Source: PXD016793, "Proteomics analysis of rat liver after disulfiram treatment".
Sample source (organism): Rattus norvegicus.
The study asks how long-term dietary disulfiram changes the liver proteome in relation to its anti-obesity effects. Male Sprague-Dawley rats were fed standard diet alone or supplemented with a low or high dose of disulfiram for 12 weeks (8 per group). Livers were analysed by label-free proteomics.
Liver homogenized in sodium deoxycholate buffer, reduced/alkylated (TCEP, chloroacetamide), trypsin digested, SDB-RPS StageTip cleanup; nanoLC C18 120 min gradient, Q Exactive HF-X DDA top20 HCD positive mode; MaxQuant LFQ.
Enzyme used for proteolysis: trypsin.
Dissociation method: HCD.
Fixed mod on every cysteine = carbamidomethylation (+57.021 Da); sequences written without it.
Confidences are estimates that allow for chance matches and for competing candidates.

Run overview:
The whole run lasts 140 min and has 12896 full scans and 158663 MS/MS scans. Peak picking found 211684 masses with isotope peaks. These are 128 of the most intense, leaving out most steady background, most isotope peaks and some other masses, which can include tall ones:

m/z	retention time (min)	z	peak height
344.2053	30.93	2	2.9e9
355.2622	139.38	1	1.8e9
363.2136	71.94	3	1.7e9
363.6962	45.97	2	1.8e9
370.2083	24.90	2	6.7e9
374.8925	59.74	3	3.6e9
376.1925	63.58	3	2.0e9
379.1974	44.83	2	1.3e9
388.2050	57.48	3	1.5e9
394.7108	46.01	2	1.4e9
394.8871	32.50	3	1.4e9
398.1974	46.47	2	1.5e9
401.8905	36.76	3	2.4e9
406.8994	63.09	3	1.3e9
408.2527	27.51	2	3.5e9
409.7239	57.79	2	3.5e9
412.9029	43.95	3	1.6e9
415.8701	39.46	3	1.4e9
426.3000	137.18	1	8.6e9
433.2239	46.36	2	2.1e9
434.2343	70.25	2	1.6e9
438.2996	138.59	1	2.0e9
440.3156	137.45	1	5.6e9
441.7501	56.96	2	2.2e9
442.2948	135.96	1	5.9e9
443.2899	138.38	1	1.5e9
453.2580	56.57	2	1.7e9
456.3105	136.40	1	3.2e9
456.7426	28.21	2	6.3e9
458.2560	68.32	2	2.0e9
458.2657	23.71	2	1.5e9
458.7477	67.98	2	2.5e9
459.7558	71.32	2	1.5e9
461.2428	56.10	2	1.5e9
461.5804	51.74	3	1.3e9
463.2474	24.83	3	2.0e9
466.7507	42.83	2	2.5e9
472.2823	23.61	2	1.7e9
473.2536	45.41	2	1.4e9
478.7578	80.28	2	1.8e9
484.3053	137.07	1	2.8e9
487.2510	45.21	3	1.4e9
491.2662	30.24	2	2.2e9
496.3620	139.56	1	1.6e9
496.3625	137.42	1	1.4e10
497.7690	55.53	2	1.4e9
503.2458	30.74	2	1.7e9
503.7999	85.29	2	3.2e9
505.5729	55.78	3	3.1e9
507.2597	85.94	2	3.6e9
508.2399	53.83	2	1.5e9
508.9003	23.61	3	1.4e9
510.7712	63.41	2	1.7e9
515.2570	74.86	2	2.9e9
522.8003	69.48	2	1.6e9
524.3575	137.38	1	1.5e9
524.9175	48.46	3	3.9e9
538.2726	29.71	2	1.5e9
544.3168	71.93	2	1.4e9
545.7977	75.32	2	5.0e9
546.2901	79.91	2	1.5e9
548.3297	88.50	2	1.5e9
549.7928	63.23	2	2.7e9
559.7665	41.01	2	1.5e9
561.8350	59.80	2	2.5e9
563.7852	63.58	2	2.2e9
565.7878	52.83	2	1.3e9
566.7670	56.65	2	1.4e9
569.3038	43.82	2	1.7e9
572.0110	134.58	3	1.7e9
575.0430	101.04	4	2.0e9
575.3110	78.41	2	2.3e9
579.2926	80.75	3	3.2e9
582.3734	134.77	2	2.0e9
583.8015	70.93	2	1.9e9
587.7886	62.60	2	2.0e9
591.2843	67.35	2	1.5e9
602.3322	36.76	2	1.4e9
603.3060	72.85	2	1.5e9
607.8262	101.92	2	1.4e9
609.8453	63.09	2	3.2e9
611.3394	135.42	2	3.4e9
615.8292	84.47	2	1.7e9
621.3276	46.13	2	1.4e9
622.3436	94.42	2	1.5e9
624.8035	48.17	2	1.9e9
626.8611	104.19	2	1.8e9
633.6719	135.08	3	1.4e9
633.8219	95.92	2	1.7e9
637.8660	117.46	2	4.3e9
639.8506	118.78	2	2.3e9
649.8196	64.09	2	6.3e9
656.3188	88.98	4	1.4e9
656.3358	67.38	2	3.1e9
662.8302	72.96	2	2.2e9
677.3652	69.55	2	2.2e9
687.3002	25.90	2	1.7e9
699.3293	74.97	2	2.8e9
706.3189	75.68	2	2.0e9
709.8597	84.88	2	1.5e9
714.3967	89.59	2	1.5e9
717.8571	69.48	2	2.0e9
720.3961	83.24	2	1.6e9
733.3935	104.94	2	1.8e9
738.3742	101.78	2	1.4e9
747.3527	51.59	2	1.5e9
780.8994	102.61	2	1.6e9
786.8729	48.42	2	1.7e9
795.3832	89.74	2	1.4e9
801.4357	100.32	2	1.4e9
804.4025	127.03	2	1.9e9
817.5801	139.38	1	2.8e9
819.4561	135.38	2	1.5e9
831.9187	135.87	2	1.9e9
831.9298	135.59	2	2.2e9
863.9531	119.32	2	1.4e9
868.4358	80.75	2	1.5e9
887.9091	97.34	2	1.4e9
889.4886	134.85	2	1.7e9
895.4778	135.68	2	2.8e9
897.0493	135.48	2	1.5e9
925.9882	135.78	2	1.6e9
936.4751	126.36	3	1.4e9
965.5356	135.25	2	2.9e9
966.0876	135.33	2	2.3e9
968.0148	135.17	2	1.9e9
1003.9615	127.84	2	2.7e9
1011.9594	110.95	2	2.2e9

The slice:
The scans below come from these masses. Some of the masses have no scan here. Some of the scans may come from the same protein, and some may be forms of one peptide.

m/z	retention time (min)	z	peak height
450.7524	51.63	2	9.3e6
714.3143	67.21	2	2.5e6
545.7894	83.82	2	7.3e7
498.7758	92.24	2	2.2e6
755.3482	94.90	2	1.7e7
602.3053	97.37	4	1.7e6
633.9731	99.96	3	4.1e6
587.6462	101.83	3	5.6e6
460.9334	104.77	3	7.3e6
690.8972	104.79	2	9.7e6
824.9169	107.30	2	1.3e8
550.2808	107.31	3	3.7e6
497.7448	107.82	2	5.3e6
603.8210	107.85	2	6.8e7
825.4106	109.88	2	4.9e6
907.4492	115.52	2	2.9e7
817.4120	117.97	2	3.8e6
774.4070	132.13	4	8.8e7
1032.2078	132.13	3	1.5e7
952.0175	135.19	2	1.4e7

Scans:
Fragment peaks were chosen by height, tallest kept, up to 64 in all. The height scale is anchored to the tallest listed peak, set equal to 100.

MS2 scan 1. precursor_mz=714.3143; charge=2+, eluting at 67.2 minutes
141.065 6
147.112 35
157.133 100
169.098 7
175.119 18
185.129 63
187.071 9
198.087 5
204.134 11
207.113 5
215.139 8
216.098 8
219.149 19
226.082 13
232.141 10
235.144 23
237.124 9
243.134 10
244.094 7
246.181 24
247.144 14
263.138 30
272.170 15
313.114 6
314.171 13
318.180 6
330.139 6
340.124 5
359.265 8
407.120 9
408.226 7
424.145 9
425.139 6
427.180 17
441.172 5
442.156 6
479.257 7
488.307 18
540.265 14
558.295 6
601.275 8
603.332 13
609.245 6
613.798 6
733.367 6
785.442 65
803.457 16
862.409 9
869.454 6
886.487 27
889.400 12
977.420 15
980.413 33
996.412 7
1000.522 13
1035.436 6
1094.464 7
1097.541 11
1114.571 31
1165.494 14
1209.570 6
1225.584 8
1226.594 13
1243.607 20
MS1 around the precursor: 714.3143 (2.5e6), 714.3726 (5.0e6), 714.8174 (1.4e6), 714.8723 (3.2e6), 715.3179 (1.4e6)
Peptide matches: {"GETYDECVLEGR": "highly likely"}
Source protein: Cation-independent mannose-6-phosphate receptor (Igf2r, G3V824)
Identified fragments:
mz,ion
175.119,y1+
232.141,y2+
187.071,b2+
862.409,y7+
733.367,y6+

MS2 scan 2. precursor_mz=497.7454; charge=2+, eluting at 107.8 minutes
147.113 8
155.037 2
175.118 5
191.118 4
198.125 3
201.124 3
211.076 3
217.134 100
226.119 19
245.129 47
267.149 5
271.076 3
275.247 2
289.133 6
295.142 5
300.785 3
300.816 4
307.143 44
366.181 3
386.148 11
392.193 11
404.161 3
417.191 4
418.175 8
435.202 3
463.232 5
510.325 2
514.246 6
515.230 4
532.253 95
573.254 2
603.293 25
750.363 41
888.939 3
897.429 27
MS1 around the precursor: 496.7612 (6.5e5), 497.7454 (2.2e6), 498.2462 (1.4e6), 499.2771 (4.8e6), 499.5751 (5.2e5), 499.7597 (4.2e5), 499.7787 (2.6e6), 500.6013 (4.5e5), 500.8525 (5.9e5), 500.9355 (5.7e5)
Peptide matches: {"PFFAPQCK": "almost certain"}
Source protein: Alcohol dehydrogenase class-3 (Adh4, Q7TQ90)
Identified fragments:
mz,ion
217.134,a2+
532.253,y4+
245.129,b2+
307.143,y2+
750.363,y6+
897.429,y7+
603.293,y5+
226.119,int PQ
392.193,b3+
386.148,int PQC
418.175,y3-NH3+
147.113,y1+
289.133,y2-H2O+
514.246,y4-H2O+
295.142,int FF
463.232,b4+
267.149,int FF-CO
417.191,y3-H2O+
515.230,y4-NH3+
198.125,int PQ-CO
435.202,y3+
366.181,int FFA

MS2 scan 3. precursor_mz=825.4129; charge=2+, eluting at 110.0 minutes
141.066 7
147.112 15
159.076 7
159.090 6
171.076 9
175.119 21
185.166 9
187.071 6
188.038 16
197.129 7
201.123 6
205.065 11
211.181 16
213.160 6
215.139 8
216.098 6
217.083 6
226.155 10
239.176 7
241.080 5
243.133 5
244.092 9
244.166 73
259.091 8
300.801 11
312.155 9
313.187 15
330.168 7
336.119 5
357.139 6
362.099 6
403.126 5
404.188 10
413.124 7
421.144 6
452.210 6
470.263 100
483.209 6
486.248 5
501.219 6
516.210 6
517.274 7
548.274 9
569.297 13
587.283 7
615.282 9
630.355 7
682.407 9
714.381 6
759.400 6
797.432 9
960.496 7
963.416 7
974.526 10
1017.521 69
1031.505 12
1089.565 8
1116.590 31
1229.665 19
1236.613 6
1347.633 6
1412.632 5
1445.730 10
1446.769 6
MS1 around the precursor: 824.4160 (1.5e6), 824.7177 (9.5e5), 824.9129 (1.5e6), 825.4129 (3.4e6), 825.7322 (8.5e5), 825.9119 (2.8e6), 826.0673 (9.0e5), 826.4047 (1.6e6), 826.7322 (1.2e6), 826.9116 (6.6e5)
Peptide matches: {"GM[Oxidation]DTLVGYDLVPEPK": "almost certain"}
Source protein: Cytochrome c oxidase subunit 5A, mitochondrial (Cox5a, P11240) (or a close relative)
Identified fragments:
mz,ion
470.263,y4+
244.166,y2+
1017.521,y9+
1116.590,y10+
1229.665,y11+
147.112,y1+
205.065,b2+
226.155,y2-H2O+
1445.730,y13+
185.166,int LV-CO
797.432,y7+
615.282,b6-H2O+
682.407,y6+
215.139,int TL
960.496,y8+
197.129,int VP
141.066,b2-CH4SO+
516.210,b5-H2O+
357.139,b4-CH4SO+
213.160,int LV
421.144,b4+
217.083,int DT
714.381,y13-H2O++
336.119,int GYD
403.126,b4-H2O+
Probably mixed in: IAQLEEELEEEQGNTELINDR, 3+, precursor 824.73. Ions: y1+ 175.119, b3+ 313.187, y3+ 404.188, y4+ 517.274, y5+ 630.355, y6+ 759.400, y9+ 1031.505

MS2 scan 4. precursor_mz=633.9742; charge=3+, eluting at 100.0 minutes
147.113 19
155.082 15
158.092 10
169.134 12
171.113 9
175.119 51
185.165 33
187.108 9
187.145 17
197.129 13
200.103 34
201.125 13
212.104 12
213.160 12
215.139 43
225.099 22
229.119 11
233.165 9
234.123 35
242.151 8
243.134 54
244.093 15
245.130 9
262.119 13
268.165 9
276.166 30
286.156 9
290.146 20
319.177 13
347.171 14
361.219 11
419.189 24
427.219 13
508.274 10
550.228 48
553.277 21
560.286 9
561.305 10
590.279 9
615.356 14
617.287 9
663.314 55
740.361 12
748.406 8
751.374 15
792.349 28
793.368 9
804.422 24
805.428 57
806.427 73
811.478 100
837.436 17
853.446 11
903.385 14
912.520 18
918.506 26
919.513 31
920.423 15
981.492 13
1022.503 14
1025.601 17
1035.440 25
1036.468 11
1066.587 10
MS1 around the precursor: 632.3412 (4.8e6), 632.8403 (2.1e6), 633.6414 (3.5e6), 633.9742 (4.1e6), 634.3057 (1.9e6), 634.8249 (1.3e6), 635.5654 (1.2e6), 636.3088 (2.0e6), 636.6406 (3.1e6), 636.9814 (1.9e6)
Peptide matches: {"NFKYPTIDQELMEDR via the M+1 peak": "almost certain"}
Source protein: Alcohol dehydrogenase class-3 (Adh4, Q7TQ90)
Identified fragments:
mz,ion
663.314,y5+
175.119,y1+
550.228,y4+
234.123,a2+
792.349,y6+
1035.440,y8+
419.189,y3+
553.277,b4+
290.146,y2+
920.423,y7+
751.374,b6+
903.385,y7-NH3+
262.119,b2+
427.219,int PTID
158.092,y1-NH3+

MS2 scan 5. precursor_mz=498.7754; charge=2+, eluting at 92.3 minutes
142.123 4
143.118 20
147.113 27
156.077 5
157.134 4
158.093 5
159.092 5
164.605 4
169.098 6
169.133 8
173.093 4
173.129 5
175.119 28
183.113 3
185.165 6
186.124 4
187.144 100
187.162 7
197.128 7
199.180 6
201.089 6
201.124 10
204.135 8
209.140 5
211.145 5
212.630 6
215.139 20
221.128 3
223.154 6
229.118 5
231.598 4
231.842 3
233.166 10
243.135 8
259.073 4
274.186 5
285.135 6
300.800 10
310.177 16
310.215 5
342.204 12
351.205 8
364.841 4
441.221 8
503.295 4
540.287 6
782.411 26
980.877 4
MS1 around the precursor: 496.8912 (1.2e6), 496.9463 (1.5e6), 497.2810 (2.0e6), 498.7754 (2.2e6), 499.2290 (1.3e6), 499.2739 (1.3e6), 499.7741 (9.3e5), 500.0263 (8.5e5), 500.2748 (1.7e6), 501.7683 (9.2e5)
Peptide matches: {"TILEVMYK": "almost certain"}
Source protein: Ig-like domain-containing protein (A0ABK0LF01)
Identified fragments:
mz,ion
187.144,a2+
147.113,y1+
782.411,y6+
215.139,b2+
310.177,y2+
342.204,int LEV
201.124,int EV-CO
243.135,int LE
441.221,y3+
197.128,b2-H2O+
540.287,y4+
229.118,int EV
310.215,b3-H2O+

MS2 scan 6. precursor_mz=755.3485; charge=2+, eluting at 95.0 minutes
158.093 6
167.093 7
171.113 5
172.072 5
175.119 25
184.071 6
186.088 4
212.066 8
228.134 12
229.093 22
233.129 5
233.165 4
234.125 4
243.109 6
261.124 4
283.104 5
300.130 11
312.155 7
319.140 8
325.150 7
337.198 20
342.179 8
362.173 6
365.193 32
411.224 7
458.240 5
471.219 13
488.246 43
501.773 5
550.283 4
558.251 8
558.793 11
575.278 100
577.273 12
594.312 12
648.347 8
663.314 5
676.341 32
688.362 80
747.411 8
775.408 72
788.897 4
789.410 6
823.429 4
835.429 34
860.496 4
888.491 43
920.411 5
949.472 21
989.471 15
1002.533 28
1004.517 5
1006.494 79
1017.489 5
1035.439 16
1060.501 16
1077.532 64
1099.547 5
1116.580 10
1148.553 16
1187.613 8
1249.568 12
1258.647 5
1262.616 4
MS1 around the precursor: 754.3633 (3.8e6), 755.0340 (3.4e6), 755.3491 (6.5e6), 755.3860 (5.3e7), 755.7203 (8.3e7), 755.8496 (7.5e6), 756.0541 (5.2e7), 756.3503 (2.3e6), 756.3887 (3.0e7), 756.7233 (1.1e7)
Peptide matches: {"YPTIDQELMEDR": "highly likely"}
Source protein: Alcohol dehydrogenase class-3 (Adh4, Q7TQ90)
Identified fragments:
mz,ion
175.119,y1+
1035.439,y8+
1249.568,y10+
243.109,b2-H2O+
362.173,b3+
158.093,y1-NH3+
920.411,y7+
663.314,y5+
233.129,a2+
261.124,b2+
Probably mixed in: VAGHPDVVINNAAGNFISPSER, 3+, precursor 755.39. Ions: b2+ 171.113, b3+ 228.134, b4+ 365.193, y4+ 488.246, y5+ 575.278, b6+ 577.273, b7+ 676.341, y6+ 688.362, b8+ 775.408, y7+ 835.429, b9+ 888.491, y8+ 949.472, b10+ 1002.533, y9+ 1006.494, y10+ 1077.532, b11+ 1116.580, b12+ 1187.613, b13+ 1258.647, y12+ 1262.616

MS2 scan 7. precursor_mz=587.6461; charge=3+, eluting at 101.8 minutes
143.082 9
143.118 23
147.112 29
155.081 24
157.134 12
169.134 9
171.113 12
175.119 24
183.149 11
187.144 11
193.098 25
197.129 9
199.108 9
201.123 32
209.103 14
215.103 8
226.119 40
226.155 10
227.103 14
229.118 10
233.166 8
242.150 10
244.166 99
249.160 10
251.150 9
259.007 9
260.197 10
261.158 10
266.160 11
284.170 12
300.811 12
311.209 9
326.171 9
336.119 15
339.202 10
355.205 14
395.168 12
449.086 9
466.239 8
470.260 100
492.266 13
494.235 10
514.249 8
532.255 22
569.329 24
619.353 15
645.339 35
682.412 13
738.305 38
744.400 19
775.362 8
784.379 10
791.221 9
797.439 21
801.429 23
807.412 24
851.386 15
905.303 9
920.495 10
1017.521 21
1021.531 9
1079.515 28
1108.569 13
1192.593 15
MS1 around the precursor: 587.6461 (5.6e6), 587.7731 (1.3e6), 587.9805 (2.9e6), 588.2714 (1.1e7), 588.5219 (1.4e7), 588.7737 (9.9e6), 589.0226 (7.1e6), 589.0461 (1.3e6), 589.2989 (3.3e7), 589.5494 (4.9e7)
Peptide matches: {"KGMNTLVGYDLVPEPK": "almost certain"}
Source protein: Cytochrome c oxidase subunit 5A, mitochondrial (Cox5a, P11240)
Identified fragments:
mz,ion
470.260,y4+
244.166,y2+
645.339,b6+
201.123,int DL-CO
147.112,y1+
1079.515,b10+
569.329,y5+
801.429,b8+
532.255,b5+
1017.521,y9+
797.439,y7+
744.400,b7+
336.119,int GYD
1192.593,b11+
227.103,int PE
682.412,y6+
226.155,y2-H2O+
229.118,int DL
197.129,int VP
169.134,int VP-CO
199.108,int PE-CO
326.171,int VPE
514.249,b5-H2O+

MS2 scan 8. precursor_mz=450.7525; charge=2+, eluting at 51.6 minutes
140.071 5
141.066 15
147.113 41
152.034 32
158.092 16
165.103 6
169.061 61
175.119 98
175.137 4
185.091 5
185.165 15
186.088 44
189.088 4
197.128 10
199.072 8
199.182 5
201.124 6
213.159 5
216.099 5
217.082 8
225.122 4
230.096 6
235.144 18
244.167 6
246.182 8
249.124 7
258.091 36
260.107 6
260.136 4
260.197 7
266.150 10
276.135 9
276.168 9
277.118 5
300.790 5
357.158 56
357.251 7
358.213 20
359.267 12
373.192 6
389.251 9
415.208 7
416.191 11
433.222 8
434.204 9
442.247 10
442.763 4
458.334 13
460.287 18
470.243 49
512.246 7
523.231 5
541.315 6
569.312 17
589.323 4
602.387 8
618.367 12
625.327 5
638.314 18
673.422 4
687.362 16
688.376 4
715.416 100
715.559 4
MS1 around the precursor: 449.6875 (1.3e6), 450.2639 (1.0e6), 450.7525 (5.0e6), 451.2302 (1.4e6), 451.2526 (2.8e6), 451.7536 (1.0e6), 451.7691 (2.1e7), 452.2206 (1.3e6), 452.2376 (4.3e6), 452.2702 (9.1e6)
Peptide matches: {"GQPCVLVK": "almost certain"}
Source protein: Sodium/potassium-transporting ATPase subunit beta-3 (Atp1b3, Q63377)
Identified fragments:
mz,ion
715.416,y6+
169.061,b2-NH3+
357.158,int PCV
470.243,int PCVL
186.088,b2+
147.113,y1+
358.213,y6++
569.312,int PCVLV
158.092,a2+
458.334,y4+
359.267,y3+
618.367,y5+
246.182,y2+
373.192,int CVL

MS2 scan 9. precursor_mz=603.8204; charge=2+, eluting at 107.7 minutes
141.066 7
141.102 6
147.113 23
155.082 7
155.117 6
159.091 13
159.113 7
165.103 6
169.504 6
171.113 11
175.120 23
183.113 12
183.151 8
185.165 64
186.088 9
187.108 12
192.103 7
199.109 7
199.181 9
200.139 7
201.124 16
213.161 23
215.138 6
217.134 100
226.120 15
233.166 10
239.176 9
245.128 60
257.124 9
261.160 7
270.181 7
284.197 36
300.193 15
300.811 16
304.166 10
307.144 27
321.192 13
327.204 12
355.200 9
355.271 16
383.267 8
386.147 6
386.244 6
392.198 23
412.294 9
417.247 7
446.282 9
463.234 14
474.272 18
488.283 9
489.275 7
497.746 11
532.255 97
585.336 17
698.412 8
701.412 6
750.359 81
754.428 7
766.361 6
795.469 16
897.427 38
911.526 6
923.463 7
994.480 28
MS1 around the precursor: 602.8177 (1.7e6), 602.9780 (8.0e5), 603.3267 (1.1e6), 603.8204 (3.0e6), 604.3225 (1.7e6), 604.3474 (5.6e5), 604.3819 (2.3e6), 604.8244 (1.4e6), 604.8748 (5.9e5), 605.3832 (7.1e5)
Against scan 2, the neutral mass is about 212.15 Da heavier. The two peak together, so the shorter may have broken off the longer in the ion source. Shared peaks include scan 2's y1+, y2+, y4+, y6+ and y7+.
Peptide matches: {"VIPFFAPQCK": "almost certain"}
Source protein: Alcohol dehydrogenase class-3 (Adh4, Q7TQ90)
Identified fragments:
mz,ion
532.255,y4+
750.359,y6+
185.165,a2+
897.427,y7+
994.480,y8+
307.144,y2+
213.161,b2+
147.113,y1+
392.198,int PFF
463.234,int PFFA
497.746,y8++
754.428,b7-H2O+
386.147,int PQC

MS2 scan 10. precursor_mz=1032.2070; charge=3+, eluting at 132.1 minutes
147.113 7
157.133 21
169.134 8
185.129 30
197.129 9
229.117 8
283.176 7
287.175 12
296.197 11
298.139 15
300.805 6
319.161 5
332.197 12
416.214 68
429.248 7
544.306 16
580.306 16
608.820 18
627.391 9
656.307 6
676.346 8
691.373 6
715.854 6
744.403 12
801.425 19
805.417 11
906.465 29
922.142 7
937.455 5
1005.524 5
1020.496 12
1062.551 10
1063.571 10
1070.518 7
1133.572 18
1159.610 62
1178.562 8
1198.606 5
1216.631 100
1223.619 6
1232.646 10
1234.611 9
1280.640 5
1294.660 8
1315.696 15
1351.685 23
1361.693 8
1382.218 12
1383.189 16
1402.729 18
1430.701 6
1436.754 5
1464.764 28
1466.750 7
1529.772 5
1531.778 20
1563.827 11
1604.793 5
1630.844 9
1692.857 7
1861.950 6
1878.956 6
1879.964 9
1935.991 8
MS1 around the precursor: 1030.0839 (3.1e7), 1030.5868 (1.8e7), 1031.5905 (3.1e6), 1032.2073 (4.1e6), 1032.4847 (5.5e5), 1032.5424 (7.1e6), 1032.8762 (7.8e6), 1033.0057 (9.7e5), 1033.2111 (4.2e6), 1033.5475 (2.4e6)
Peptide matches: {"ALFPVVLGHECAGIVESVGPGVTNFKPGDK": "almost certain"}
Source protein: Alcohol dehydrogenase class-3 (Adh4, Q7TQ90)
Identified fragments:
mz,ion
1216.631,y12+
416.214,y4+
1159.610,y11+
185.129,b2+
906.465,y8+
1464.764,b14+
1351.685,b13+
157.133,a2+
1531.778,y15+
608.820,y12++
1402.729,y14+
544.306,y5+
580.306,y11++
1315.696,y13+
332.197,b3+
1382.218,y27++
1563.827,b15+
296.197,int PVV
805.417,y7+
1062.551,y10+
1234.611,y24++
197.129,int PV
627.391,b6+
1630.844,y16+
1879.964,b18+ iso1
1935.991,b19+
229.117,int VE
169.134,int PV-CO
676.346,b13++
1294.660,b12+
283.176,int KPG
1692.857,b16+
147.113,y1+
429.248,b4+
691.373,y6+
1878.956,b18+
1223.619,b11+
1005.524,y9+
319.161,y3+
1198.606,y12-H2O+

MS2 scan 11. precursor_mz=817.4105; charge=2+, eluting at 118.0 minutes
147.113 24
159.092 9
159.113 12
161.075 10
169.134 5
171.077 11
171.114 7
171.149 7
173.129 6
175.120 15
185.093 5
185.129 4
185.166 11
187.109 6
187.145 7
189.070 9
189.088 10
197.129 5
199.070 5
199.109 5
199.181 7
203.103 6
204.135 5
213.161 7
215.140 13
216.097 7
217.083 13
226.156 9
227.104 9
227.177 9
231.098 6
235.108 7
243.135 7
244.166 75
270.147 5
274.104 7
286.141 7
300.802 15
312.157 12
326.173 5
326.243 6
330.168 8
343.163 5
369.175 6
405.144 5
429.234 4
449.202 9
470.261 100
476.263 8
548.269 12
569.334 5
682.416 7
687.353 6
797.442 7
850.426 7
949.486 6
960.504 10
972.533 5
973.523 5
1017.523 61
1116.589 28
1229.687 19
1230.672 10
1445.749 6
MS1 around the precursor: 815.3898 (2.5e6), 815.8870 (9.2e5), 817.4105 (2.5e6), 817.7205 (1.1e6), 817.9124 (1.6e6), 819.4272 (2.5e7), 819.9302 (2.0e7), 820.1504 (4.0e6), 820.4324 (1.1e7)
Compared with scan 3, the neutral mass is about 16.00 Da lighter. The peaks in common include scan 3's y4+, y6+, y7+, y8+, y9+, y10+, y11+ and y13+. Shifted by that mass: that scan's b4+ to 405.144.
Peptide matches: {"GMDTLVGYDLVPEPK": "almost certain"}
Source protein: Cytochrome c oxidase subunit 5A, mitochondrial (Cox5a, P11240) (or a close relative)
Identified fragments:
mz,ion
470.261,y4+
244.166,y2+
1017.523,y9+
1116.589,y10+
147.113,y1+
1229.687,y11+
215.140,int TL
217.083,int DT
312.157,int DTL-H2O
185.166,int LV-CO
960.504,y8+
161.075,a2+
189.088,int DT-CO
226.156,y2-H2O+
227.104,int PE
449.202,int GYDL
189.070,b2+
330.168,int DTL
187.145,int TL-CO
682.416,y6+
797.442,y7+
213.161,int LV
1445.749,y13+
199.070,int DT-H2O
197.129,int VP
326.173,int VPE
199.109,int PE-CO
169.134,int VP-CO
569.334,y5+
405.144,b4+
429.234,int DTLV

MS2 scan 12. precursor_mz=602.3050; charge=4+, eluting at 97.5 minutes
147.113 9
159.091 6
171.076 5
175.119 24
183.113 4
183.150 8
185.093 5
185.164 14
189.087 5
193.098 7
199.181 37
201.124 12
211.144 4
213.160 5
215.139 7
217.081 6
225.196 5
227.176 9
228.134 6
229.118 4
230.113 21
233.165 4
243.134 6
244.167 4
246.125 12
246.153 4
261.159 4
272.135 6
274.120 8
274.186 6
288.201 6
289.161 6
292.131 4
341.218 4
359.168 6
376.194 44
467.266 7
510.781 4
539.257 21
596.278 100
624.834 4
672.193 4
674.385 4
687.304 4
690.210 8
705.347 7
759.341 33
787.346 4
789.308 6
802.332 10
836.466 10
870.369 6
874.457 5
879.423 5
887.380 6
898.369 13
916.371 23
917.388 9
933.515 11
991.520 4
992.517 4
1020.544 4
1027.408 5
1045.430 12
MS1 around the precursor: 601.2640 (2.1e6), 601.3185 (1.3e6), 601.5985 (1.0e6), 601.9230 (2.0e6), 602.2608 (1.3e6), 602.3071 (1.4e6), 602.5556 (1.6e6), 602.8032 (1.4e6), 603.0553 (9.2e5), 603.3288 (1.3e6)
Peptide matches: {"TDSPLCIEEIEVSPPKAHEVR": "highly likely"}
Source protein: Alcohol dehydrogenase class-3 (Adh4, Q7TQ90)
Identified fragments:
mz,ion
175.119,y1+
1045.430,b9+
933.515,y8+
836.466,y7+
467.266,y8++
217.081,b2+
274.186,y2+
189.087,a2+
1020.544,y9+
624.834,y11++
787.346,b7+
510.781,y9++

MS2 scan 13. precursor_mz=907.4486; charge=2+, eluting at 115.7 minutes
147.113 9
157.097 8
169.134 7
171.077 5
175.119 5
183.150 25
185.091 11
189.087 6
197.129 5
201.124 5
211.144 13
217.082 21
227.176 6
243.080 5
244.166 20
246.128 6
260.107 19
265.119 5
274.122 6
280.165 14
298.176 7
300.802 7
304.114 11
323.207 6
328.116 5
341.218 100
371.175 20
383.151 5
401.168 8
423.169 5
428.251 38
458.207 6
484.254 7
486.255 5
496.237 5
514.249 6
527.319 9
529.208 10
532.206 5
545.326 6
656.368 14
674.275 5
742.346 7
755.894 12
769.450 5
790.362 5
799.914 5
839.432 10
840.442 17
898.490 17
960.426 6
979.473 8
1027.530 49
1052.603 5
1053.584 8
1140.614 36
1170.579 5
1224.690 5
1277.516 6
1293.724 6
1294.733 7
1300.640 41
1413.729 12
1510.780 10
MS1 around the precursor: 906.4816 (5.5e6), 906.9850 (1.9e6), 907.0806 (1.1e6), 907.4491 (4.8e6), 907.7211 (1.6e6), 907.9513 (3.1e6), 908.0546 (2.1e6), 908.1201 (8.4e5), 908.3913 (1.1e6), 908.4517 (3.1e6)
Peptide matches: {"TDSPLCIEEIEVSPPK": "almost certain"}
Source protein: Alcohol dehydrogenase class-3 (Adh4, Q7TQ90)
Identified fragments:
mz,ion
341.218,y3+
1027.530,y9+
1300.640,y11+
428.251,y4+
1140.614,y10+
183.150,int PL-CO
217.082,b2+
371.175,int PLC
244.166,y2+
898.490,y8+
656.368,y6+
280.165,int SPL-H2O
211.144,int PL
1413.729,y12+
755.894,y13++
304.114,b3+
185.091,int SP
1510.780,y13+
147.113,y1+
527.319,y5+
401.168,b4+
157.097,int SP-CO
298.176,int SPL
742.346,int PLCIEE
246.128,int LC-CO
458.207,int SPLC
189.087,a2+
274.122,int LC
514.249,b5+
323.207,y3-H2O+
769.450,y7+
674.275,b6+
496.237,b5-H2O+
486.255,a5+
532.206,int CIEE

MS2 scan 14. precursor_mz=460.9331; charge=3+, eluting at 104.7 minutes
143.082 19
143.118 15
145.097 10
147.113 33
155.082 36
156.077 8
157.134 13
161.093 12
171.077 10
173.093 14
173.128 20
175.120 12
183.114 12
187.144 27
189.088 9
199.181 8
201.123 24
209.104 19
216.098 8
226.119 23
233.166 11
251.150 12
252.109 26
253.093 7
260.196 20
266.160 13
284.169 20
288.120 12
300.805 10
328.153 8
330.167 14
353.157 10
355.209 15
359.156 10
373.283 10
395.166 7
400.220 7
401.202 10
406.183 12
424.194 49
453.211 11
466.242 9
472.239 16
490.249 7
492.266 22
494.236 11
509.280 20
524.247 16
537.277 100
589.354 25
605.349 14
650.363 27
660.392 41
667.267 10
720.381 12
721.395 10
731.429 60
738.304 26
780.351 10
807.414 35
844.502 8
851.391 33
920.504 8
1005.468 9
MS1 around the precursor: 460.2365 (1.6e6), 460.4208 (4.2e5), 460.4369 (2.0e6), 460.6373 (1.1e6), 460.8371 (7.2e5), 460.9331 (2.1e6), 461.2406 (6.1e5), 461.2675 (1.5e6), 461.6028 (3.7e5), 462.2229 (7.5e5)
Peptide matches: {"HNTALLAATDLLK": "almost certain"}
Source protein: Ubiquinone biosynthesis monooxygenase COQ6, mitochondrial (Coq6, Q68FU7)
Identified fragments:
mz,ion
537.277,b5+
731.429,y7+
424.194,b4+
660.392,y6+
147.113,y1+
650.363,b6+
187.144,y3++
252.109,b2+
589.354,y5+
509.280,a5+
260.196,y2+
330.167,int TDL
406.183,b4-H2O+
288.120,int ATD
353.157,b3+
373.283,y3+
401.202,int ATDL
721.395,b7+
359.156,int AATD
400.220,int NTAL

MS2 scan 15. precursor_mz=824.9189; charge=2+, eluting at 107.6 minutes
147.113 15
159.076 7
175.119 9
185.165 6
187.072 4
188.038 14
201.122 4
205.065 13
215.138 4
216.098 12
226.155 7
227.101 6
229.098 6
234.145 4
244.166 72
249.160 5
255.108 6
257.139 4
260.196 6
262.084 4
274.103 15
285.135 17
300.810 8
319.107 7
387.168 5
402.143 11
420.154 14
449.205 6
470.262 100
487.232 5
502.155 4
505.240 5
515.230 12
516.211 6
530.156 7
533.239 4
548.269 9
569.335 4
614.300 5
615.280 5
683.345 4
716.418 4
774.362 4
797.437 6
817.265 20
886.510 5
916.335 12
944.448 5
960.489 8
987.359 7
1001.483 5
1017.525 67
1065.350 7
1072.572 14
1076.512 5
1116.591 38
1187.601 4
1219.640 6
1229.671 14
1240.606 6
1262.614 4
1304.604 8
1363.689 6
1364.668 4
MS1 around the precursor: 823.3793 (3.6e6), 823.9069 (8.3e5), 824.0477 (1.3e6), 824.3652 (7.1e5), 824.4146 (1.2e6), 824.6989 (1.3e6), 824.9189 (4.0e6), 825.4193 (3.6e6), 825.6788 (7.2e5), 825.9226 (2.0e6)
Compared with scan 7, this peptide measures about 112.09 Da lighter. Shared peaks include scan 7's y1+, y2+, y4+, y5+, y7+ and y9+. Shifted by that mass: that scan's b5+ to 420.154 (b4+ here), b6+ to 533.239 (b5+ here).
Peptide matches: {"GM[Oxidation]NTLVGYDLVPEPK": "almost certain"}
Source protein: Cytochrome c oxidase subunit 5A, mitochondrial (Cox5a, P11240)
Identified fragments:
mz,ion
470.262,y4+
244.166,y2+
1017.525,y9+
1116.591,y10+
147.113,y1+
1229.671,y11+
420.154,b4+
205.065,b2+
216.098,int NT
515.230,b5-H2O+
402.143,b4-H2O+
319.107,b3+
226.155,y2-H2O+
255.108,b3-CH4SO+
797.437,y7+
449.205,int GYDL
227.101,int PE
516.211,b5-NH3+
615.280,b6-NH3+
614.300,b6-H2O+
505.240,a5+
569.335,y5+
262.084,int M[Oxidation]N
215.138,int TL
533.239,b5+

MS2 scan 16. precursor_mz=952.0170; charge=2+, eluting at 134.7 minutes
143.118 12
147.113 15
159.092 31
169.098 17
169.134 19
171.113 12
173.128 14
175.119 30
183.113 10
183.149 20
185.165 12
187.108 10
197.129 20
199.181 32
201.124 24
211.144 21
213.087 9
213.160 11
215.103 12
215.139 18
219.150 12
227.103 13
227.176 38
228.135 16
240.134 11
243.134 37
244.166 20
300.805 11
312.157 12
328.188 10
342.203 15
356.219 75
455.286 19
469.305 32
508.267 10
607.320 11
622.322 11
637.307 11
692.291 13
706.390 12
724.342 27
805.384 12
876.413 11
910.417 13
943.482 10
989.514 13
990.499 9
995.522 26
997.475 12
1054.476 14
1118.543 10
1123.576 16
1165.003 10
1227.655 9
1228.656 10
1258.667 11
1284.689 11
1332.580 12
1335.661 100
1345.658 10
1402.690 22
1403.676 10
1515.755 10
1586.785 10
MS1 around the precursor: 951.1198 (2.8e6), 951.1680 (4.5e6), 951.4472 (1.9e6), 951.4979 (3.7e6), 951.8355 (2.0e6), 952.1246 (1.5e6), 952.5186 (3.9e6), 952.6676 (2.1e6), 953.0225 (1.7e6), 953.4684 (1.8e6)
Peptide matches: {"IIELVPDGAPYITCITK": "almost certain"}
Source protein: Sodium/potassium-transporting ATPase subunit beta-3 (Atp1b3, Q63377)
Identified fragments:
mz,ion
1335.661,y12+
356.219,b3+
227.176,b2+
469.305,b4+
199.181,a2+
995.522,y8+
455.286,int IELV
1123.576,y10+
342.203,int ELV
147.113,y1+
312.157,int VPD
622.322,y5+

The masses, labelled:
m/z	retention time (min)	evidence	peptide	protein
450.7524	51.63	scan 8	GQPCVLVK	Atp1b3
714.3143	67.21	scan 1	GETYDECVLEGR	Igf2r
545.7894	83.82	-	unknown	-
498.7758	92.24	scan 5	TILEVMYK	Ig-like domain-containing protein (A0ABK0LF01)
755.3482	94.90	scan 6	YPTIDQELMEDR	Adh4
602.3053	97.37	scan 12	TDSPLCIEEIEVSPPKAHEVR	Adh4
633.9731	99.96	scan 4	NFKYPTIDQELMEDR via the M+1 peak	Adh4
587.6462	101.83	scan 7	KGMNTLVGYDLVPEPK	Cox5a
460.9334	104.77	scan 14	HNTALLAATDLLK	Coq6
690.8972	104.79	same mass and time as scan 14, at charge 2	HNTALLAATDLLK	Coq6
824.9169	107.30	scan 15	GM[Oxidation]NTLVGYDLVPEPK	Cox5a
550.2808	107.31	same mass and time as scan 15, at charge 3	GM[Oxidation]NTLVGYDLVPEPK	Cox5a
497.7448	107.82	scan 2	PFFAPQCK	Adh4
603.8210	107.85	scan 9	VIPFFAPQCK	Adh4
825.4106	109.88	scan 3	GM[Oxidation]DTLVGYDLVPEPK	Cox5a (or a close relative)
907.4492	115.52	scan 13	TDSPLCIEEIEVSPPK	Adh4
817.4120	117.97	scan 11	GMDTLVGYDLVPEPK	Cox5a (or a close relative)
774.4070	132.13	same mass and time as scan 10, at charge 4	ALFPVVLGHECAGIVESVGPGVTNFKPGDK	Adh4
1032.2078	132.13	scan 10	ALFPVVLGHECAGIVESVGPGVTNFKPGDK	Adh4
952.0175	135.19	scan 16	IIELVPDGAPYITCITK	Atp1b3

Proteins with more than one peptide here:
- Scans 2, 4, 6, 9, 10, 12 and 13: 7 peptides of Alcohol dehydrogenase class-3 (Adh4, Q7TQ90). These scans cover residues 32-52, 74-113 and 131-145 of its 872 residues.
- Scans 3, 7, 11 and 15: 3 peptides of Cytochrome c oxidase subunit 5A, mitochondrial (Cox5a, P11240). These scans cover residues 68-83 of its 146 residues. 1 of the peptides could also come from a close relative.
- Scans 8 and 16: 2 peptides of Sodium/potassium-transporting ATPase subunit beta-3 (Atp1b3, Q63377). These scans cover residues 167-174 and 178-194 of its 279 residues.